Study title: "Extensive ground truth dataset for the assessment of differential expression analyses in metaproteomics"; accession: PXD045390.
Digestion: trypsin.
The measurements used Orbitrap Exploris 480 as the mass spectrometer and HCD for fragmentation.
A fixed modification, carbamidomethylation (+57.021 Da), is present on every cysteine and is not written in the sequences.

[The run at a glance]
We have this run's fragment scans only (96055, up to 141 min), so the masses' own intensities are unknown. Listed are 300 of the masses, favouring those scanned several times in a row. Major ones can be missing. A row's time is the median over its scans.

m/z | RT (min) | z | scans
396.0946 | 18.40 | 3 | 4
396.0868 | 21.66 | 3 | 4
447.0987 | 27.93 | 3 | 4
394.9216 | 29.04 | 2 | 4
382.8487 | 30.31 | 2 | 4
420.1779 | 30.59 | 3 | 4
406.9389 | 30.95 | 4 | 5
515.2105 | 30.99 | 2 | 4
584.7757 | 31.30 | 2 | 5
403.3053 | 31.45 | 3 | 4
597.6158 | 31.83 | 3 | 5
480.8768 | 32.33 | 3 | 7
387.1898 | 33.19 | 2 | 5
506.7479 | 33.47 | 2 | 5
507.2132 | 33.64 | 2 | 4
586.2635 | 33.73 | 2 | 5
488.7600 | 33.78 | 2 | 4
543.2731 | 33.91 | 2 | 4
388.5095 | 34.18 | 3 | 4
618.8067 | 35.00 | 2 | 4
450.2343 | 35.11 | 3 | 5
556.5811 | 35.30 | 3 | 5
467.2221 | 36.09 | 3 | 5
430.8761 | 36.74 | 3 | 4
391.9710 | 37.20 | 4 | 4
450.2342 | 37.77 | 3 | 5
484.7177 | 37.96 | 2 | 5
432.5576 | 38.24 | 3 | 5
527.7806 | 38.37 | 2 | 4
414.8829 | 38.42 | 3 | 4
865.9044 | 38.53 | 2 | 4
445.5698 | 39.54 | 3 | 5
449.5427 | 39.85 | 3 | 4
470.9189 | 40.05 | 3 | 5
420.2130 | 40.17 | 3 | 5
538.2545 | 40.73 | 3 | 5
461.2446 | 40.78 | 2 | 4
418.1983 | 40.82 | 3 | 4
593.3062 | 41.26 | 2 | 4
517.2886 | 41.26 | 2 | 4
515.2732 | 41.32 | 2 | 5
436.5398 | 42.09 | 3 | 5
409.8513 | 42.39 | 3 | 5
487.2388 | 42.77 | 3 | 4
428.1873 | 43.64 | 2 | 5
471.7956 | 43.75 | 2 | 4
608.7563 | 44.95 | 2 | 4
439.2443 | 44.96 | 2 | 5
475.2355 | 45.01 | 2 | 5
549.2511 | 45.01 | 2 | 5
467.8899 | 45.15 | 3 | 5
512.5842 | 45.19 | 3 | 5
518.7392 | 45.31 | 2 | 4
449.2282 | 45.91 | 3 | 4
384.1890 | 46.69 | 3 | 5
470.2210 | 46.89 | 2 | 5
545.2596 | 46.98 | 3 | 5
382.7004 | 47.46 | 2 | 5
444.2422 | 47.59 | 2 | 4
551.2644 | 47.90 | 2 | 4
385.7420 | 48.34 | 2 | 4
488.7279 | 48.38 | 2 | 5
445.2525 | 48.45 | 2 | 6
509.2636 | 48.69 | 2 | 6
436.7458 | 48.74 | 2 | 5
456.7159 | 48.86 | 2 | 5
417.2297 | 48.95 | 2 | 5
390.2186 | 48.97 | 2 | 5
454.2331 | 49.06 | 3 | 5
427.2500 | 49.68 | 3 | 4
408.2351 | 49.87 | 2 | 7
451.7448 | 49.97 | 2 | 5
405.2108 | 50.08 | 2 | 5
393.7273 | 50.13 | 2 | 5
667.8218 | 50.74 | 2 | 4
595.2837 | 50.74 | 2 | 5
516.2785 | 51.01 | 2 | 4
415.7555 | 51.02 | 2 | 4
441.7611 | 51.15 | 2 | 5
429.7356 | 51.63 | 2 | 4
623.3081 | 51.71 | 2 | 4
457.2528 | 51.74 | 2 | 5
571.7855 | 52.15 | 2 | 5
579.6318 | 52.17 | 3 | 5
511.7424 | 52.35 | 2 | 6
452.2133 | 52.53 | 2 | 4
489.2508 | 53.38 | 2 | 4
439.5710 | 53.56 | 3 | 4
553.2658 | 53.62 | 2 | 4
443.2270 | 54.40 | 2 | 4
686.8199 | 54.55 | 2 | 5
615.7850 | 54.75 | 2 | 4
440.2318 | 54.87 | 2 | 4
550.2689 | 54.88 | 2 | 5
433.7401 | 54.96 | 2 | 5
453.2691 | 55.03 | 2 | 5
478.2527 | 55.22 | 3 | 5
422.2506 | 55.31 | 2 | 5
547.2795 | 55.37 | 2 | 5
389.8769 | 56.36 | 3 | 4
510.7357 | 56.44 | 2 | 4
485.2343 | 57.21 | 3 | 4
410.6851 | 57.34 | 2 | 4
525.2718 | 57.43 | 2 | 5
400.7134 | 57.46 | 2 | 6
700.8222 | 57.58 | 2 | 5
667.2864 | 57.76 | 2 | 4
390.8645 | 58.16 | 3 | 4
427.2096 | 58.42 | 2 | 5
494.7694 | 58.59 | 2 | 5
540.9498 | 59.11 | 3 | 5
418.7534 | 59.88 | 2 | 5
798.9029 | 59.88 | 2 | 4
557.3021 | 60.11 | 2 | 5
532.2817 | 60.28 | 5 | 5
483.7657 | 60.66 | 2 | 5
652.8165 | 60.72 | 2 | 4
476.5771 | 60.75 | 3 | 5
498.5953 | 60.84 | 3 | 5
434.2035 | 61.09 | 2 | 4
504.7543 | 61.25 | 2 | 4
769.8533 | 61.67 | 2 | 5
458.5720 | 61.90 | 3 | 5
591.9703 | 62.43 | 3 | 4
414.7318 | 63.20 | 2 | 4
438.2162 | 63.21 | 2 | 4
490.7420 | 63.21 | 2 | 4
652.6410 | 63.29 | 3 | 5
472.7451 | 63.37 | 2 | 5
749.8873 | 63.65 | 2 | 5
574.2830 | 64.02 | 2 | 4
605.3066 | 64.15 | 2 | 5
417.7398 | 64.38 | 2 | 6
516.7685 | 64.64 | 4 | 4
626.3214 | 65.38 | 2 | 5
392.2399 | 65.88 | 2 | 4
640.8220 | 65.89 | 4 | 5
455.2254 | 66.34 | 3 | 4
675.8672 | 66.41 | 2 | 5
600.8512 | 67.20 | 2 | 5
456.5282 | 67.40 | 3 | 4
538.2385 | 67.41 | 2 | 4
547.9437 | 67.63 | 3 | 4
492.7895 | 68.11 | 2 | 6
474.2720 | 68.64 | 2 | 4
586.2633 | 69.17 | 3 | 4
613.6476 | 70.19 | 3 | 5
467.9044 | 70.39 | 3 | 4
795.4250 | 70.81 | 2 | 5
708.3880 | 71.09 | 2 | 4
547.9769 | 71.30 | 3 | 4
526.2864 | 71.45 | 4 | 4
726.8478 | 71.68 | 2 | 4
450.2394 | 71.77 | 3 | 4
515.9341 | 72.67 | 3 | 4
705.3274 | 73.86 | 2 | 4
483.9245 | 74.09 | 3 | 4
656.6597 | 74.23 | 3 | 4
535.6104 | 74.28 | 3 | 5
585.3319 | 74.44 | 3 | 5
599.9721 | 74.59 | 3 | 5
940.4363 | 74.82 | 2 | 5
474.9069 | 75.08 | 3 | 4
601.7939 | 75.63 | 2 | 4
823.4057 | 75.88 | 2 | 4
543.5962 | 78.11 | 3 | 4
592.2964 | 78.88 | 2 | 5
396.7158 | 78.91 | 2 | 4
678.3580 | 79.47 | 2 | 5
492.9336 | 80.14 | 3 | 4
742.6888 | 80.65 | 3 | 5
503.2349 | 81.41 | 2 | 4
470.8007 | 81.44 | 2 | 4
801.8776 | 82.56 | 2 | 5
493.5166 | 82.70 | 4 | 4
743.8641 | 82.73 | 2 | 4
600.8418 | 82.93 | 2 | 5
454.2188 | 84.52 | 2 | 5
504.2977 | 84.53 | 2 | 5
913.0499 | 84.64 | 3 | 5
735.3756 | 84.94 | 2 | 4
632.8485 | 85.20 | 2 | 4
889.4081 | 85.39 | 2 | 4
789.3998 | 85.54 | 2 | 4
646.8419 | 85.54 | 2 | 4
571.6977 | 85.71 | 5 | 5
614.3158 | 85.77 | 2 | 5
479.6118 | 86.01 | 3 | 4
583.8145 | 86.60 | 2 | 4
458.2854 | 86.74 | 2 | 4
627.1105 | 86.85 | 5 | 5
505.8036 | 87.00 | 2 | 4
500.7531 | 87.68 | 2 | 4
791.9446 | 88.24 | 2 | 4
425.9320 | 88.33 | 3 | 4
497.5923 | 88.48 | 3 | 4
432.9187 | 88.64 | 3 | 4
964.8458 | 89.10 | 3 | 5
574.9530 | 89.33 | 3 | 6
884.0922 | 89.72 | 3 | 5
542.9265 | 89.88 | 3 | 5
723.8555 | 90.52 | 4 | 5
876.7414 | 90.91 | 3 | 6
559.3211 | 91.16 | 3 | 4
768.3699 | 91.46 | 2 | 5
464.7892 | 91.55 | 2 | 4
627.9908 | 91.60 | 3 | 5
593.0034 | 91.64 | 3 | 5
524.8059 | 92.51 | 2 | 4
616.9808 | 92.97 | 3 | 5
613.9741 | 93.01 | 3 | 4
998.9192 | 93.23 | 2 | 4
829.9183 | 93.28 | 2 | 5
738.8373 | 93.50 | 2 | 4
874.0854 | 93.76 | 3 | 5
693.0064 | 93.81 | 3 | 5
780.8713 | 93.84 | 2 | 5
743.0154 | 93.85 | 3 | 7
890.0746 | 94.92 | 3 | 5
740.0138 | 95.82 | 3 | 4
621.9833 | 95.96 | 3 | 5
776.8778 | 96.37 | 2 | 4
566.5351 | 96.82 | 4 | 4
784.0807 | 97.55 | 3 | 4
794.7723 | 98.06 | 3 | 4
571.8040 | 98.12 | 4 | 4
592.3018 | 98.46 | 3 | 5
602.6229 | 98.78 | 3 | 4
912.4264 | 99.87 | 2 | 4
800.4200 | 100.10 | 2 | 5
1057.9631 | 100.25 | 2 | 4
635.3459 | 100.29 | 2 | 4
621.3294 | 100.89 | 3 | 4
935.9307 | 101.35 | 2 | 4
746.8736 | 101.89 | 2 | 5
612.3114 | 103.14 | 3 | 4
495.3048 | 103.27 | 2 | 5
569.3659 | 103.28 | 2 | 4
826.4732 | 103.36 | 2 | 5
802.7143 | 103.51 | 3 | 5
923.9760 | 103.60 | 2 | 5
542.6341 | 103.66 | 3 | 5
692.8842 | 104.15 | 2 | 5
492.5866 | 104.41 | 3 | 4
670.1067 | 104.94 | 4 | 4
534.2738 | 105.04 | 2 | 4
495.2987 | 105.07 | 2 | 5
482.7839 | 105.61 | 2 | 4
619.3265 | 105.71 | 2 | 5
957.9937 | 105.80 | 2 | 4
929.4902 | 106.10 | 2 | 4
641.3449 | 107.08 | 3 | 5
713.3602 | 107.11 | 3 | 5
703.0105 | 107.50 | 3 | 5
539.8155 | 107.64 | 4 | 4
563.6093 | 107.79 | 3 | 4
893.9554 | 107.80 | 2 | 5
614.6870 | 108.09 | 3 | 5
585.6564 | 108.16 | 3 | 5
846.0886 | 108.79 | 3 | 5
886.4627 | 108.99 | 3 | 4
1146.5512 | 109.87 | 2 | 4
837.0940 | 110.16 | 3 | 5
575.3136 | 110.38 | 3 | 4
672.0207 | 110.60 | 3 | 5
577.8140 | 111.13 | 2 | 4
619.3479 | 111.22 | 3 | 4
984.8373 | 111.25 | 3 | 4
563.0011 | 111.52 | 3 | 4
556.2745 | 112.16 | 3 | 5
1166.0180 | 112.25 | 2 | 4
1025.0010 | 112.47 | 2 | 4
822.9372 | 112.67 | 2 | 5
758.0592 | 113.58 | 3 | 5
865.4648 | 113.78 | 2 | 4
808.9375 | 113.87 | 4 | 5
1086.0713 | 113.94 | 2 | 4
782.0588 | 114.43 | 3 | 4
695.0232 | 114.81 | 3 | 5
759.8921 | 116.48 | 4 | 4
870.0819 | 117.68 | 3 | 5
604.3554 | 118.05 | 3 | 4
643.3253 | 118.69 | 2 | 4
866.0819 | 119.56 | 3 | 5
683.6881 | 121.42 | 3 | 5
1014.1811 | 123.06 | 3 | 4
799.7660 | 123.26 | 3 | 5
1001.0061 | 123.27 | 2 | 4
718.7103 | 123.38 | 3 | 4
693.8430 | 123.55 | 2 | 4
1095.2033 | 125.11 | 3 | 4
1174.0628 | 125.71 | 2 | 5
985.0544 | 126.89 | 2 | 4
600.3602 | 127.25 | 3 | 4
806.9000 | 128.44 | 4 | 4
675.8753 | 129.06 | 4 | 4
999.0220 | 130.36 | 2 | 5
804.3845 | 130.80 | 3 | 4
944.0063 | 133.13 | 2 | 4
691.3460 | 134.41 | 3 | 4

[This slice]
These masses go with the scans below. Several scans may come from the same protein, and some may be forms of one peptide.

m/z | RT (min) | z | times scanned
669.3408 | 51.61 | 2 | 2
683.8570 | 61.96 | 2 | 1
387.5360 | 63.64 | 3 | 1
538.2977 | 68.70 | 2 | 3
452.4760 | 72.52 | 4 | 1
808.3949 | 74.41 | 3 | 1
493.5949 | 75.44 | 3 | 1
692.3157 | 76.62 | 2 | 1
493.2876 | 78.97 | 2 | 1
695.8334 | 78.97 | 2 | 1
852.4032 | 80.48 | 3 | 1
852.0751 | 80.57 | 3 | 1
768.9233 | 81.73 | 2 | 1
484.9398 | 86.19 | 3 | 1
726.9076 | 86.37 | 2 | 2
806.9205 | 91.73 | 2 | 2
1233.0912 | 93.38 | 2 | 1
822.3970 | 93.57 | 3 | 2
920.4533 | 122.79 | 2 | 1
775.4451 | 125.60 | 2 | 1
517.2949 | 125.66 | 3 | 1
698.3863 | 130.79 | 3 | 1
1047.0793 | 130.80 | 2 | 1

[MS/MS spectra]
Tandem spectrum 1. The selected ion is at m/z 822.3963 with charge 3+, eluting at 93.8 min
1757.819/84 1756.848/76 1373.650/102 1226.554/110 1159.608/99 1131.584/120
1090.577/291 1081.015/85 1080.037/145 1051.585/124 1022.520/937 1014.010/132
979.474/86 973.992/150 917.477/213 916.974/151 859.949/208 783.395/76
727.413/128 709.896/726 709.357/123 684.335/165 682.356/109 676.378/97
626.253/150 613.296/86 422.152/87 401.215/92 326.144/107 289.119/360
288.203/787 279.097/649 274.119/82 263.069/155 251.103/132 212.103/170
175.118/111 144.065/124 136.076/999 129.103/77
Marked peaks:
136.08 → imm. Y
144.07 → b1
175.12 → y1
212.10 → int(PN)
251.10 → int(YD-CO)
279.10 → int(YD)
288.20 → y2
289.12 → b2-H2O
326.14 → int(PNN)
422.15 → b3
626.25 → int(PNNAND)
709.90 → y12++
727.41 → y6
859.95 → y15++
916.97 → y16++
917.48 → y16++ isotope
973.99 → y17++
1014.01 → y18-NH3++
1022.52 → y18++
1051.59 → y9
1080.04 → y19++
Possible peptides:
1) (+42.01)-TYDPNNANDPNRPLNPNLDLR - 0.99
Protein: Transmembrane protein (RL3186, Q1MEF3, Rhizobium johnstonii)

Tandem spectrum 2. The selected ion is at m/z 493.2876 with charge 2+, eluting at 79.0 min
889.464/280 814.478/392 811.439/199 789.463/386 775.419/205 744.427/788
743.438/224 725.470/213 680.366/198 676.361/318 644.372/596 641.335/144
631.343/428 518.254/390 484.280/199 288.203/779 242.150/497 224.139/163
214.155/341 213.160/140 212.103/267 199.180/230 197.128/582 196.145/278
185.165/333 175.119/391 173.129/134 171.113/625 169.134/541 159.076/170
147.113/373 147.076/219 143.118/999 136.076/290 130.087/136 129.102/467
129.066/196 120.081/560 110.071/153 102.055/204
Marked peaks:
175.12 → y1
214.16 → a2
224.14 → b2-H2O
242.15 → b2
288.20 → y2
484.28 → prec-H2O++
518.25 → y4
631.34 → y5
680.37 → b6-H2O
744.43 → y6
Possible peptides:
1) QILIDDIR - 0.90
Protein: Shikimate dehydrogenase (NADP(+)) (aroE, Q1MFD9, Rhizobium johnstonii)

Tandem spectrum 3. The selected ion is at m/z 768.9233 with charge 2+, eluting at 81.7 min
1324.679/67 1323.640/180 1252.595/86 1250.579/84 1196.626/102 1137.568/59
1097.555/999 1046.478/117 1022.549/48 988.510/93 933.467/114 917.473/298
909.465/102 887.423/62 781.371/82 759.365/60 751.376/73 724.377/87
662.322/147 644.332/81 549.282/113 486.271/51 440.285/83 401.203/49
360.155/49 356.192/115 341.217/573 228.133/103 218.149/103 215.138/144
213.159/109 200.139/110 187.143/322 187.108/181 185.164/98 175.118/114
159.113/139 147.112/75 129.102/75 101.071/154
Marked peaks:
101.07 → imm. Q
175.12 → y1
185.16 → a2
200.14 → int(VQ-CO)
213.16 → b2
228.13 → int(VQ)
341.22 → b3
440.29 → b4
486.27 → y4
549.28 → y10++
644.33 → y6
759.37 → y7
887.42 → y8
1097.56 → y10
1196.63 → y11
1324.68 → y12
Possible peptides:
1) LVQVPLQDGTPVDR - 0.99
Protein: N-acetyltransferase domain-containing protein (pRL120380, Q1M483, Rhizobium johnstonii)
Further peaks fit a co-eluting peptide: TIADDIKDVYGEAK (2+), giving y1 147.11, b2 215.14, y2 218.15, b4 401.20, y7 781.37, y8 909.47, y9 1022.55, y10 1137.57, y11 1252.60, y12 1323.64

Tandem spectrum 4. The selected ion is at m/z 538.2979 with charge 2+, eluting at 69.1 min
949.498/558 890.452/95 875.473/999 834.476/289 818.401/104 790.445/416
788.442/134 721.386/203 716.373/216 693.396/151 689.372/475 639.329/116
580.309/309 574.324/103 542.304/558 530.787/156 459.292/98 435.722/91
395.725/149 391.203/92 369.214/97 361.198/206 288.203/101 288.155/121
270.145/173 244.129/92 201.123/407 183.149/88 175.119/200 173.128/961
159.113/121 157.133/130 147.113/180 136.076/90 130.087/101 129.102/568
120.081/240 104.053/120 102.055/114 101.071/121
Marked peaks:
120.08 → imm. F
173.13 → a2
175.12 → y1
201.12 → b2
270.15 → b3-H2O
288.16 → b3
369.21 → b4-H2O
542.30 → y5
689.37 → y6
788.44 → y7
875.47 → y8
Possible peptides:
1) TVSVFPGNVR - 0.99
Protein: Ornithine cyclodeaminase (RL0060, Q1MNA4, Rhizobium johnstonii)

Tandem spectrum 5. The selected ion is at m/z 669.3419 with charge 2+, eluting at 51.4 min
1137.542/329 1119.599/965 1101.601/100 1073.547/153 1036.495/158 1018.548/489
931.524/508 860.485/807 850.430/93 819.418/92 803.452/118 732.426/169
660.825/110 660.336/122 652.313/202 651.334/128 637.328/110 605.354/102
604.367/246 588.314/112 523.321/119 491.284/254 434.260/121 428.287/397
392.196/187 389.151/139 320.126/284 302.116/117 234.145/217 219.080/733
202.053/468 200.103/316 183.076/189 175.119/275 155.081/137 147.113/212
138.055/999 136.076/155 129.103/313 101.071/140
Marked peaks: -
Possible peptides: unassigned

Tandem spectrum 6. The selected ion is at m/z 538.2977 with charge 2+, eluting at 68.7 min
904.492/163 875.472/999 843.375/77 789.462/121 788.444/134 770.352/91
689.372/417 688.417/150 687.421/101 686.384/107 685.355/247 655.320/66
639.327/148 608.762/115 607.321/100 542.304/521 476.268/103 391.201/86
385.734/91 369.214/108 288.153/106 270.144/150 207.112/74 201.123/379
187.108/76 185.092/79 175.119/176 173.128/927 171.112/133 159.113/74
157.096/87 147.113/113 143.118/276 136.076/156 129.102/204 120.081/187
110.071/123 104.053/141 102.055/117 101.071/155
The same precursor as scan 4 and at about the same time. The peaks in common include that scan's b2, b3, y1, y5, y6, y7 and y8.
Marked peaks:
120.08 → imm. F
159.11 → int(VS-CO)
173.13 → a2
175.12 → y1
187.11 → int(VS)
201.12 → b2
270.14 → b3-H2O
288.15 → b3
369.21 → b4-H2O
542.30 → y5
689.37 → y6
788.44 → y7
875.47 → y8
Possible peptides:
1) TVSVFPGNVR - 0.99
Protein: Ornithine cyclodeaminase (RL0060, Q1MNA4, Rhizobium johnstonii)

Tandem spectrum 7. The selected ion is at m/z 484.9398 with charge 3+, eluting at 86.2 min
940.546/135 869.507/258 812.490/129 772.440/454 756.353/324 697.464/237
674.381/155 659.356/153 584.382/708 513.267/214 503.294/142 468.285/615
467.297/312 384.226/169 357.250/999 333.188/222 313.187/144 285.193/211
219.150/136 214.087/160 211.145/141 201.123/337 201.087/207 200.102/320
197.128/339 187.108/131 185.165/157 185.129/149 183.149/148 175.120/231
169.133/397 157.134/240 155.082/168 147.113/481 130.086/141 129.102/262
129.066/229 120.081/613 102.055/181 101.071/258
Marked peaks:
101.07 → a2
102.06 → imm. E
129.07 → b2
129.10 → y1-H2O
130.09 → y1-NH3
147.11 → y1
157.13 → int(AI-CO)
183.15 → int(PL-CO)
185.13 → int(AI)
200.10 → b3
201.09 → int(AE)
211.15 → int(PL)
285.19 → a4
313.19 → b4
357.25 → y3
384.23 → b5
467.30 → y4-H2O
468.29 → y4-NH3
513.27 → b6
584.38 → y5
697.46 → y6
756.35 → b9
812.49 → y7
869.51 → y8
940.55 → y9
Possible peptides:
1) AGAIAEAGDIVQPLK - 0.50
2) AGALAEAGDIVQPLK - 0.50
These differ only by I and L, which have the same mass.
Protein: Ornithine cyclodeaminase (RL0060, Q1MNA4, Rhizobium johnstonii)

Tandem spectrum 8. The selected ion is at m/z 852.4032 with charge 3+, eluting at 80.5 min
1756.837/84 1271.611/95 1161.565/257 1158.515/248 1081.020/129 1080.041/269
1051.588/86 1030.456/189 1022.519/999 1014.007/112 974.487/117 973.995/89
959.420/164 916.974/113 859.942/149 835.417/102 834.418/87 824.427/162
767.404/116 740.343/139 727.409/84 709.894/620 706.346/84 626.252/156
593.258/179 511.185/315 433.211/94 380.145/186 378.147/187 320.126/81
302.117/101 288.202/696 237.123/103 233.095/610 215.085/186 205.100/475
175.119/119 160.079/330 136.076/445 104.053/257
Marked peaks:
104.05 → imm. M
136.08 → imm. Y
175.12 → y1
205.10 → a2
215.09 → b2-H2O
233.10 → b2
288.20 → y2
378.15 → b3-H2O
380.15 → int(TYD)
511.19 → b4
626.25 → int(PNNAND)
709.89 → y12++
727.41 → y6
767.40 → y13++
824.43 → y14++
859.94 → y15++
916.97 → y16++
974.00 → y17++
1014.01 → y18-NH3++
1022.52 → y18++
1051.59 → y9
1080.04 → y19++
1161.57 → y20++
Possible peptides:
1) MTYDPNNANDPNRPLNPNLDLR isolated at M+1 - 0.99
Protein: Transmembrane protein (RL3186, Q1MEF3, Rhizobium johnstonii)

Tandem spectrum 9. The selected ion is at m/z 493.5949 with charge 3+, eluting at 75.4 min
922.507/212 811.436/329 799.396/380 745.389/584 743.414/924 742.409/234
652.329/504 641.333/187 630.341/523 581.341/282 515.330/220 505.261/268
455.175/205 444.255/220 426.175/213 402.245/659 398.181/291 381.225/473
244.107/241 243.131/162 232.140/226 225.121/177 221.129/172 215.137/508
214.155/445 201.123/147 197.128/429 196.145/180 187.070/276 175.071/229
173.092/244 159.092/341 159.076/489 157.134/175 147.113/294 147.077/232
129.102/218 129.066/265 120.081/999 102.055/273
Marked peaks:
102.06 → a1
129.10 → y1-H2O
147.11 → y1
159.09 → imm. W
173.09 → a2
232.14 → y4-NH3++
381.23 → y3
426.18 → b4-H2O
581.34 → y5
922.51 → y9
Possible peptides:
1) EAGWIGGNITVPHK - 0.90
Protein: Shikimate dehydrogenase (NADP(+)) (aroE, Q1MFD9, Rhizobium johnstonii)

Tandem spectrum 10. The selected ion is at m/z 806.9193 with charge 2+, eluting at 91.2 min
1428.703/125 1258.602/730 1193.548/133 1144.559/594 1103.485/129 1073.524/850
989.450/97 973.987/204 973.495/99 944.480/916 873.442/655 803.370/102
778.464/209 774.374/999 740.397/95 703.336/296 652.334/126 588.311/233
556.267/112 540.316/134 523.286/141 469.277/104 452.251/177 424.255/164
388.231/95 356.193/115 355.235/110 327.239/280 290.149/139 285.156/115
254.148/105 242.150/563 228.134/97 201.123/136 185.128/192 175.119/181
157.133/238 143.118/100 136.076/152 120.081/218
Marked peaks:
157.13 → a2
175.12 → y1
185.13 → b2
228.13 → int(LN)
242.15 → b3
285.16 → int(GLN)
327.24 → a4
355.24 → b4
356.19 → int(GLNA)
388.23 → y4
452.25 → b5-NH3
469.28 → b5
523.29 → b6-NH3
540.32 → b6
588.31 → y6
652.33 → b7-NH3
703.34 → y7
740.40 → b8
774.37 → y8
873.44 → y9
944.48 → y10
1073.52 → y11
1144.56 → y12
1258.60 → y13
1428.70 → y15
Possible peptides:
1) ALGLNAEAVADAEAAAR - 0.99
Protein: Ornithine cyclodeaminase (RL0060, Q1MNA4, Rhizobium johnstonii)

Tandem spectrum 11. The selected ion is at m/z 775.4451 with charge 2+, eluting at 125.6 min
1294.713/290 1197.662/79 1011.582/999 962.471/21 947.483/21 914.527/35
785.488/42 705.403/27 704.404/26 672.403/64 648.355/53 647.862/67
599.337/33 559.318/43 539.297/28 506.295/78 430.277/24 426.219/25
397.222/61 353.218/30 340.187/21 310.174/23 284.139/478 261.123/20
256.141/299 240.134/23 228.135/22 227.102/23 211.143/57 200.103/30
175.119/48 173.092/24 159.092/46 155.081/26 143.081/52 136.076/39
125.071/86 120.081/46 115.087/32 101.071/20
Marked peaks:
115.09 → a2
125.07 → b2-H2O
143.08 → b2
159.09 → imm. W
175.12 → y1
211.14 → int(LP)
227.10 → int(PE)
284.14 → int(PW)
340.19 → int(PEL)
353.22 → b4
397.22 → int(LPW)
430.28 → y4
506.30 → y9++
539.30 → b5
559.32 → y5
599.34 → y10++
647.86 → y11++
672.40 → y6
704.40 → y12++
785.49 → y7
914.53 → y8
1011.58 → y9
1197.66 → y10
1294.71 → y11
Possible peptides:
1) AALPWPELIEAIAR - 0.99
Protein: Ornithine cyclodeaminase (RL0060, Q1MNA4, Rhizobium johnstonii)

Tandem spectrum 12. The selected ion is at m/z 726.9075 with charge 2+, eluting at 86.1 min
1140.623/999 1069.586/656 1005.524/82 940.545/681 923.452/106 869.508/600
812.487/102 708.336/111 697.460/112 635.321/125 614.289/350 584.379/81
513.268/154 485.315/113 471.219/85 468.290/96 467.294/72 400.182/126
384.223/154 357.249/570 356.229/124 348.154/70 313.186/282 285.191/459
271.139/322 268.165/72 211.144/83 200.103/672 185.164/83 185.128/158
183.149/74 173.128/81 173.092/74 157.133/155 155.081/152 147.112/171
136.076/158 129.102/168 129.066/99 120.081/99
Marked peaks:
129.07 → b2
129.10 → y1-H2O
147.11 → y1
157.13 → int(AI-CO)
183.15 → int(PL-CO)
185.13 → int(AI)
200.10 → b3
211.14 → int(PL)
285.19 → a4
313.19 → b4
356.23 → a5
357.25 → y3
384.22 → b5
467.29 → y4-H2O
513.27 → b6
584.38 → y5
697.46 → y6
812.49 → y7
869.51 → y8
940.55 → y9
1069.59 → y10
1140.62 → y11
Possible peptides:
1) AGAIAEAGDIVQPLK - 0.50
2) AGALAEAGDIVQPLK - 0.50
These differ only by I and L, which have the same mass.
Protein: Ornithine cyclodeaminase (RL0060, Q1MNA4, Rhizobium johnstonii)

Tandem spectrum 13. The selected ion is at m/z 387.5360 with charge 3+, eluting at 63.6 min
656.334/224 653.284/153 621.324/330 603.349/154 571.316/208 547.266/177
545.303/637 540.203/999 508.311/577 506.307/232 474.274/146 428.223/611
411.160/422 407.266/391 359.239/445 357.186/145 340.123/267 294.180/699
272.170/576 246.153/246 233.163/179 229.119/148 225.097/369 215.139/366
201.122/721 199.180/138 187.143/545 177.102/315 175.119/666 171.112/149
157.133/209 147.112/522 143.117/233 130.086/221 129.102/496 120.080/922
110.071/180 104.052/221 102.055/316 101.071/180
Marked peaks:
102.06 → imm. E
110.07 → imm. H
120.08 → imm. F
129.10 → y1-H2O
130.09 → y1-NH3
147.11 → y1
225.10 → b2
294.18 → y2
340.12 → b3
407.27 → y3
411.16 → b4
508.31 → y4
540.20 → b5
653.28 → b6
Possible peptides:
1) SHDAEITLFK - 0.99
Protein: Ornithine cyclodeaminase (RL0060, Q1MNA4, Rhizobium johnstonii)

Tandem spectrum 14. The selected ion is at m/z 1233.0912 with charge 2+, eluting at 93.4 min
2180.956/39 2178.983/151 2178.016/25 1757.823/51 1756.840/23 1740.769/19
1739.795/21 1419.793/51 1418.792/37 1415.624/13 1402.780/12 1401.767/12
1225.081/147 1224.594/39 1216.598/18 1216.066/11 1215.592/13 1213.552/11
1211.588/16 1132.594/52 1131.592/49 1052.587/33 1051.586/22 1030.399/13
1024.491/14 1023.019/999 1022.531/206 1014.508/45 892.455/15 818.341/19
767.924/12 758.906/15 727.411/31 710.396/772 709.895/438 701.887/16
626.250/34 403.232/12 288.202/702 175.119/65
The same neutral mass as scan 1, in a different charge state and at about the same time. Shared peaks include scan 1's y1, y2, y6, y9, y12++ and y18++.
Marked peaks:
175.12 → y1
288.20 → y2
403.23 → y3
709.90 → y12++
710.40 → y6-NH3
727.41 → y6
758.91 → y13-NH3++
818.34 → b7
1022.53 → y18++
1051.59 → y9
1224.59 → prec-NH3++
1401.77 → y12-NH3
1402.78 → y12-NH3 isotope
1418.79 → y12
1419.79 → y12 isotope
2178.02 → b19
Possible peptides:
1) (+42.01)-TYDPNNANDPNRPLNPNLDLR - 0.90
Protein: Transmembrane protein (RL3186, Q1MEF3, Rhizobium johnstonii)

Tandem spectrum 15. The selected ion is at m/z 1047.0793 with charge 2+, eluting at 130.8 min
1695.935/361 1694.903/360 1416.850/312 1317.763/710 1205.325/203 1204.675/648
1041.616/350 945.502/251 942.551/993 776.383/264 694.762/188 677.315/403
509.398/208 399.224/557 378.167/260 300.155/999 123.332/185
Marked peaks:
300.16 → b3
378.17 → int(VYD)
399.22 → b4
677.32 → b6
776.38 → b7
942.55 → y8
1041.62 → y9
1204.68 → y10
1317.76 → y11
1416.85 → y12
1694.90 → y14
Possible peptides:
1) DAIVYDVIYVPLETELIK - 0.90
Protein: Shikimate dehydrogenase (NADP(+)) (aroE, Q1MFD9, Rhizobium johnstonii)

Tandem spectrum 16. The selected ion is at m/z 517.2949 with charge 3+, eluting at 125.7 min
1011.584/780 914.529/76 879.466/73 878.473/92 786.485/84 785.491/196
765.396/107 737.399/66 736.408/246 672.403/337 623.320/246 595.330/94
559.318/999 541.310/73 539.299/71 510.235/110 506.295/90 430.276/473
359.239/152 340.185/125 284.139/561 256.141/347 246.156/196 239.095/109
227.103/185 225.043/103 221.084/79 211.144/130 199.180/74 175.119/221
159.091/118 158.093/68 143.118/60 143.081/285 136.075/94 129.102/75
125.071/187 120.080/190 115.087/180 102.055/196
The same neutral mass as scan 11, in a different charge state and at about the same time. The peaks in common include scan 11's y1, y4, y5, y6, y7, y8, y9 and y9++.
Marked peaks:
102.06 → imm. E
115.09 → a2
125.07 → b2-H2O
143.08 → b2
158.09 → y1-NH3
159.09 → imm. W
175.12 → y1
211.14 → int(LP)
227.10 → int(PE)
246.16 → y2
284.14 → int(PW)
340.19 → int(PEL)
359.24 → y3
430.28 → y4
506.30 → y9++
510.24 → int(PWPE)
539.30 → b5
541.31 → y5-H2O
559.32 → y5
623.32 → int(PWPEL)
672.40 → y6
737.40 → a7
765.40 → b7
785.49 → y7
878.47 → b8
914.53 → y8
1011.58 → y9
Possible peptides:
1) AALPWPELIEAIAR - 0.99
Protein: Ornithine cyclodeaminase (RL0060, Q1MNA4, Rhizobium johnstonii)

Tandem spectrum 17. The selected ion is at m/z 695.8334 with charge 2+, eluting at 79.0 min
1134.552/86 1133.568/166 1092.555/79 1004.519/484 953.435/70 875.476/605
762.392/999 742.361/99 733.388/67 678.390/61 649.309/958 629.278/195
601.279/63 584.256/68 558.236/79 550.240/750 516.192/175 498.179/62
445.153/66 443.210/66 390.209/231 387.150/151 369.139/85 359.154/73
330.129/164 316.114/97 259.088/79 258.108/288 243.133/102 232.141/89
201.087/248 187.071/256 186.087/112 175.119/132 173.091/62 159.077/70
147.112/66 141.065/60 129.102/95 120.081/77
Marked peaks:
159.08 → a2
173.09 → int(AE-CO)
175.12 → y1
187.07 → b2
201.09 → int(AE)
232.14 → y2
243.13 → int(EL)
258.11 → b3
316.11 → int(DAE)
330.13 → int(AEE)
359.15 → a4
369.14 → b4-H2O
387.15 → b4
390.21 → y4
443.21 → int(AEEL)
445.15 → int(DAEE)
498.18 → b5-H2O
516.19 → b5
550.24 → y5
601.28 → a6
629.28 → b6
649.31 → y6
742.36 → b7
762.39 → y7
875.48 → y8
1004.52 → y9
1133.57 → y10
Possible peptides:
1) ADAEELLVCGTGR - 0.99
Protein: Ornithine cyclodeaminase (RL0060, Q1MNA4, Rhizobium johnstonii)

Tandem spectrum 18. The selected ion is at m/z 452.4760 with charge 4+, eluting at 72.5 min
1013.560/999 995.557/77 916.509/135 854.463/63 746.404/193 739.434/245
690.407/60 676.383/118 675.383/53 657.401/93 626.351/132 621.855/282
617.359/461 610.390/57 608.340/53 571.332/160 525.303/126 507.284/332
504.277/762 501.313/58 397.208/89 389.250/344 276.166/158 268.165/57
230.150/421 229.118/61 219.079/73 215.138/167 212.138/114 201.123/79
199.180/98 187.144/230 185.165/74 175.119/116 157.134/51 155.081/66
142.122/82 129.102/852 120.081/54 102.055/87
Marked peaks: -
Possible peptides: no peptide assigned
A peptide near this m/z would explain some peaks: ITKPGLELDLTR (3+), giving y1 175.12, b2 215.14, y2 276.17, y3 389.25, y4 504.28, b6 610.39, y5 617.36, b7 739.43, y6 746.40, y8 916.51, y9 1013.56

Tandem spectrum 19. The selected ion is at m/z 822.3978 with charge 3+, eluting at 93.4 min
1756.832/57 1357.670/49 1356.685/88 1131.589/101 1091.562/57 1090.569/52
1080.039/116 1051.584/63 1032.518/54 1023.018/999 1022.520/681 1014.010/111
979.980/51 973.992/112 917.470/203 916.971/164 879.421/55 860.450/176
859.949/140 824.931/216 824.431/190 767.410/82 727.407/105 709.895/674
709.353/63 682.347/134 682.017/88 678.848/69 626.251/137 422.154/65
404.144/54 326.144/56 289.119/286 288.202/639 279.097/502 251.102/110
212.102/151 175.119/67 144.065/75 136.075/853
Same neutral mass as scan 14, in a different charge state and at about the same time. Recurring here: scan 14's y1, y2, y6, y9, y12++ and y18++.
Marked peaks:
136.08 → imm. Y
144.07 → b1
175.12 → y1
212.10 → int(PN)
251.10 → int(YD-CO)
279.10 → int(YD)
288.20 → y2
289.12 → b2-H2O
326.14 → int(PNN)
404.14 → b3-H2O
422.15 → b3
626.25 → int(PNNAND)
682.02 → y18+++
682.35 → y18+++ isotope
709.90 → y12++
727.41 → y6
767.41 → y13++
824.43 → y14++
824.93 → y14++ isotope
859.95 → y15++
860.45 → y15++ isotope
916.97 → y16++
917.47 → y16++ isotope
973.99 → y17++
1014.01 → y18-NH3++
1022.52 → y18++
1023.02 → y18++ isotope
1051.58 → y9
1080.04 → y19++
Possible peptides:
1) (+42.01)-TYDPNNANDPNRPLNPNLDLR - 0.99
Protein: Transmembrane protein (RL3186, Q1MEF3, Rhizobium johnstonii)

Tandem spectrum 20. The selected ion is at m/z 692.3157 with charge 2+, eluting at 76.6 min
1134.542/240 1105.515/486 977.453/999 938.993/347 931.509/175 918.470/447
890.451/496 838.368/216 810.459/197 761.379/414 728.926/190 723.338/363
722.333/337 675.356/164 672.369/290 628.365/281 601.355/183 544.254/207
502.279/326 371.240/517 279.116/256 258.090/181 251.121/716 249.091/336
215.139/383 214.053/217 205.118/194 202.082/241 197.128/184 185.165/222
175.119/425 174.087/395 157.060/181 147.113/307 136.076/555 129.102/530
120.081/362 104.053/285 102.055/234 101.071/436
Marked peaks:
101.07 → imm. Q
102.06 → imm. E
104.05 → imm. M
120.08 → imm. F
175.12 → y1
251.12 → a2
279.12 → b2
371.24 → y3
502.28 → y4
544.25 → y9-H2O++
761.38 → y6
977.45 → y8
1105.52 → y9
Possible peptides:
1) MFQSECVMPVR - 0.99
Protein: Ornithine cyclodeaminase (RL0060, Q1MNA4, Rhizobium johnstonii)

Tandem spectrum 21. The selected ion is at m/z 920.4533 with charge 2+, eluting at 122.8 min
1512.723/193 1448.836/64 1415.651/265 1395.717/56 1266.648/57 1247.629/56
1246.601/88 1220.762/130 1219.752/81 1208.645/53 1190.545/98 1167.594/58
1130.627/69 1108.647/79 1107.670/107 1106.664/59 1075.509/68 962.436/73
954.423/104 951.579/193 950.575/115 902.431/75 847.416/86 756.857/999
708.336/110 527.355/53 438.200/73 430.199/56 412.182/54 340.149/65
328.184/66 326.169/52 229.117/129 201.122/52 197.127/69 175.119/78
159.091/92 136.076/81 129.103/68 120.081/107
Marked peaks:
120.08 → imm. F
175.12 → y1
197.13 → int(VP)
201.12 → a2
229.12 → b2
328.18 → b3
438.20 → int(PPQD)
708.34 → y12++
756.86 → y13++
847.42 → y7
962.44 → y8
1075.51 → y9
1190.55 → y10
1415.65 → y12
1512.72 → y13
Possible peptides:
1) LDVPPQDIDSFFSGFR - 0.99
Protein: Shikimate dehydrogenase (NADP(+)) (aroE, Q1MFD9, Rhizobium johnstonii)

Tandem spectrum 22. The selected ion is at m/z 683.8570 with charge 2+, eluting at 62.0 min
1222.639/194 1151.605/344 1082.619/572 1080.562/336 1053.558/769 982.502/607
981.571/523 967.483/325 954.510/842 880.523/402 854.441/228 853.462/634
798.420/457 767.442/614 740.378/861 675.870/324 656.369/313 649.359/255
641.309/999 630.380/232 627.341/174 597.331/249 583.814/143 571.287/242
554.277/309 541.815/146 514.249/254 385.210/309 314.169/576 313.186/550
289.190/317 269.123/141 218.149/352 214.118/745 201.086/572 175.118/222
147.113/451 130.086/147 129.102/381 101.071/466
Marked peaks:
175.12 → y1
201.09 → b2
314.17 → b3
385.21 → b4
514.25 → b5
554.28 → y6
583.81 → y12++
641.31 → y7
740.38 → y8
853.46 → y9
982.50 → y10
Possible peptides:
1) AELAELVSGAHGGR - 0.99
Protein: Ornithine cyclodeaminase (RL0060, Q1MNA4, Rhizobium johnstonii)

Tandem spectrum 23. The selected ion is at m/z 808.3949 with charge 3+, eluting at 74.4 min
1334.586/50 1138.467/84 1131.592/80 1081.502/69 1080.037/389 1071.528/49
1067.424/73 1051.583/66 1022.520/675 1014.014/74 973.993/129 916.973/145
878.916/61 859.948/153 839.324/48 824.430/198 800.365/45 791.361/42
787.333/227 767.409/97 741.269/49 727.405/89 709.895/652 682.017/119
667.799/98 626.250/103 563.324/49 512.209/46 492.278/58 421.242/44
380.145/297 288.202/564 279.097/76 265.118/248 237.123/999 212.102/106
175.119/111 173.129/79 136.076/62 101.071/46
Against scan 1, the neutral mass is about 42.00 Da lighter. The peaks in common include scan 1's y6, y9, y12++, y15++, y16++, y17++, y18++ and y19++. Moved by the same mass: that scan's b3 to 380.15.
Marked peaks:
136.08 → imm. Y
175.12 → y1
212.10 → int(PN)
237.12 → a2
265.12 → b2
279.10 → int(YD)
288.20 → y2
380.15 → b3
626.25 → int(PNNAND)
682.02 → y18+++
709.90 → y12++
727.41 → y6
767.41 → y13++
824.43 → y14++
859.95 → y15++
916.97 → y16++
973.99 → y17++
1014.01 → y18-NH3++
1022.52 → y18++
1051.58 → y9
1080.04 → y19++
Possible peptides:
1) TYDPNNANDPNRPLNPNLDLR - 0.99
Protein: Transmembrane protein (RL3186, Q1MEF3, Rhizobium johnstonii)

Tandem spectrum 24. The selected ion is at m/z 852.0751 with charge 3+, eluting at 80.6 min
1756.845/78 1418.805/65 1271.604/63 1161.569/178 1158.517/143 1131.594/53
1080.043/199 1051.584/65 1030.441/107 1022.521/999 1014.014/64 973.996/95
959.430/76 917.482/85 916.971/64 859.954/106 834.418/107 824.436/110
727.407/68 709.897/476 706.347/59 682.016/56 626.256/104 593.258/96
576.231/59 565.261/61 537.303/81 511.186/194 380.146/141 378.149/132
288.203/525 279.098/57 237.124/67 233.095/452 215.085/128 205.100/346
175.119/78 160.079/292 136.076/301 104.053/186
Compared with scan 23, this peptide measures about 131.04 Da heavier. Recurring here: that scan's y9, y12++, y14++, y15++, y16++, y17++, y18++ and y19++. Moved by the same mass: scan 23's b3 to 511.19 (b4 here).
Marked peaks:
104.05 → imm. M
136.08 → imm. Y
175.12 → y1
205.10 → a2
215.09 → b2-H2O
233.10 → b2
279.10 → int(YD)
288.20 → y2
378.15 → b3-H2O
380.15 → int(TYD)
511.19 → b4
626.26 → int(PNNAND)
709.90 → y12++
727.41 → y6
824.44 → y14++
859.95 → y15++
916.97 → y16++
974.00 → y17++
1014.01 → y18-NH3++
1022.52 → y18++
1051.58 → y9
1080.04 → y19++
1161.57 → y20++
1418.81 → y12
Possible peptides:
1) MTYDPNNANDPNRPLNPNLDLR - 0.99
Protein: Transmembrane protein (RL3186, Q1MEF3, Rhizobium johnstonii)

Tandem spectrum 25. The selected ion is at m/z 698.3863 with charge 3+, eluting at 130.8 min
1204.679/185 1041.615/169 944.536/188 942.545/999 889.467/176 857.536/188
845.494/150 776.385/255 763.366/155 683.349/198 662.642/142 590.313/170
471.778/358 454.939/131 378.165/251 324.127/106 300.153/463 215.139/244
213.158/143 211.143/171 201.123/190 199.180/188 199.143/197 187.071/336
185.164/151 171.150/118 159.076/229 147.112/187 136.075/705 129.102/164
The same neutral mass as scan 15, in a different charge state and at about the same time. Recurring here: scan 15's b3, b7, y8, y9 and y10.
Marked peaks:
129.10 → y1-H2O
136.08 → imm. Y
147.11 → y1
159.08 → a2
185.16 → int(IV-CO)
187.07 → b2
211.14 → int(PL)
213.16 → int(IV)
300.15 → b3
378.17 → int(VYD)
471.78 → y8++
776.39 → b7
845.49 → y7
889.47 → b8
942.55 → y8
1041.62 → y9
1204.68 → y10
Possible peptides:
1) DAIVYDVIYVPLETELIK - 0.90
Protein: Shikimate dehydrogenase (NADP(+)) (aroE, Q1MFD9, Rhizobium johnstonii)

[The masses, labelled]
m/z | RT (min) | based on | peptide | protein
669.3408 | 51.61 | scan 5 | unassigned | -
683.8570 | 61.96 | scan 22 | AELAELVSGAHGGR | Ornithine cyclodeaminase (Q1MNA4)
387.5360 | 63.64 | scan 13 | SHDAEITLFK | Ornithine cyclodeaminase (Q1MNA4)
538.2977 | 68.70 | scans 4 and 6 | TVSVFPGNVR | Ornithine cyclodeaminase (Q1MNA4)
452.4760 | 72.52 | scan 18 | unassigned | -
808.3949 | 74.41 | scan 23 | TYDPNNANDPNRPLNPNLDLR | Transmembrane protein (Q1MEF3)
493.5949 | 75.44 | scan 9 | EAGWIGGNITVPHK | aroE
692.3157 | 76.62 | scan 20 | MFQSECVMPVR | Ornithine cyclodeaminase (Q1MNA4)
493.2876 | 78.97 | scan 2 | QILIDDIR | aroE
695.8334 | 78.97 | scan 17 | ADAEELLVCGTGR | Ornithine cyclodeaminase (Q1MNA4)
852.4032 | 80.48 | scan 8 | MTYDPNNANDPNRPLNPNLDLR isolated at M+1 | Transmembrane protein (Q1MEF3)
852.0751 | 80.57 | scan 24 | MTYDPNNANDPNRPLNPNLDLR | Transmembrane protein (Q1MEF3)
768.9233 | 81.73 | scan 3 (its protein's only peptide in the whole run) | LVQVPLQDGTPVDR | N-acetyltransferase domain-containing protein (Q1M483) (rests on one peptide)
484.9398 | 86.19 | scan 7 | AGAIAEAGDIVQPLK (I or L uncertain) | Ornithine cyclodeaminase (Q1MNA4)
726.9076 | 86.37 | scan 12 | AGAIAEAGDIVQPLK (I or L uncertain) | Ornithine cyclodeaminase (Q1MNA4)
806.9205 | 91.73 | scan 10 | ALGLNAEAVADAEAAAR | Ornithine cyclodeaminase (Q1MNA4)
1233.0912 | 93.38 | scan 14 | (+42.01)-TYDPNNANDPNRPLNPNLDLR | Transmembrane protein (Q1MEF3)
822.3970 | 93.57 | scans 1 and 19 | (+42.01)-TYDPNNANDPNRPLNPNLDLR | Transmembrane protein (Q1MEF3)
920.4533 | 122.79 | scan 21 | LDVPPQDIDSFFSGFR | aroE
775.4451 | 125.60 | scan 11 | AALPWPELIEAIAR | Ornithine cyclodeaminase (Q1MNA4)
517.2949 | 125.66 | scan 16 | AALPWPELIEAIAR | Ornithine cyclodeaminase (Q1MNA4)
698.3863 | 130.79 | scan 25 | DAIVYDVIYVPLETELIK | aroE
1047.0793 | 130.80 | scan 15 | DAIVYDVIYVPLETELIK | aroE

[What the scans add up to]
- Scans 1, 8, 14, 19, 23 and 24: 2 peptides of Transmembrane protein (RL3186, Q1MEF3, Rhizobium johnstonii). These scans cover residues 1-22 of its 102 residues.
- Scans 2, 9, 15, 21 and 25: 4 peptides of Shikimate dehydrogenase (NADP(+)) (aroE, Q1MFD9, Rhizobium johnstonii). These scans cover residues 38-67, 210-227 and 267-274 of its 280 residues.
- Scans 4, 6, 7, 10, 11, 12, 13, 16, 17, 20 and 22: 8 peptides of Ornithine cyclodeaminase (RL0060, Q1MNA4, Rhizobium johnstonii). These scans cover residues 11-35, 66-75, 123-135, 172-188, 244-258 and 269-292 of its 315 residues.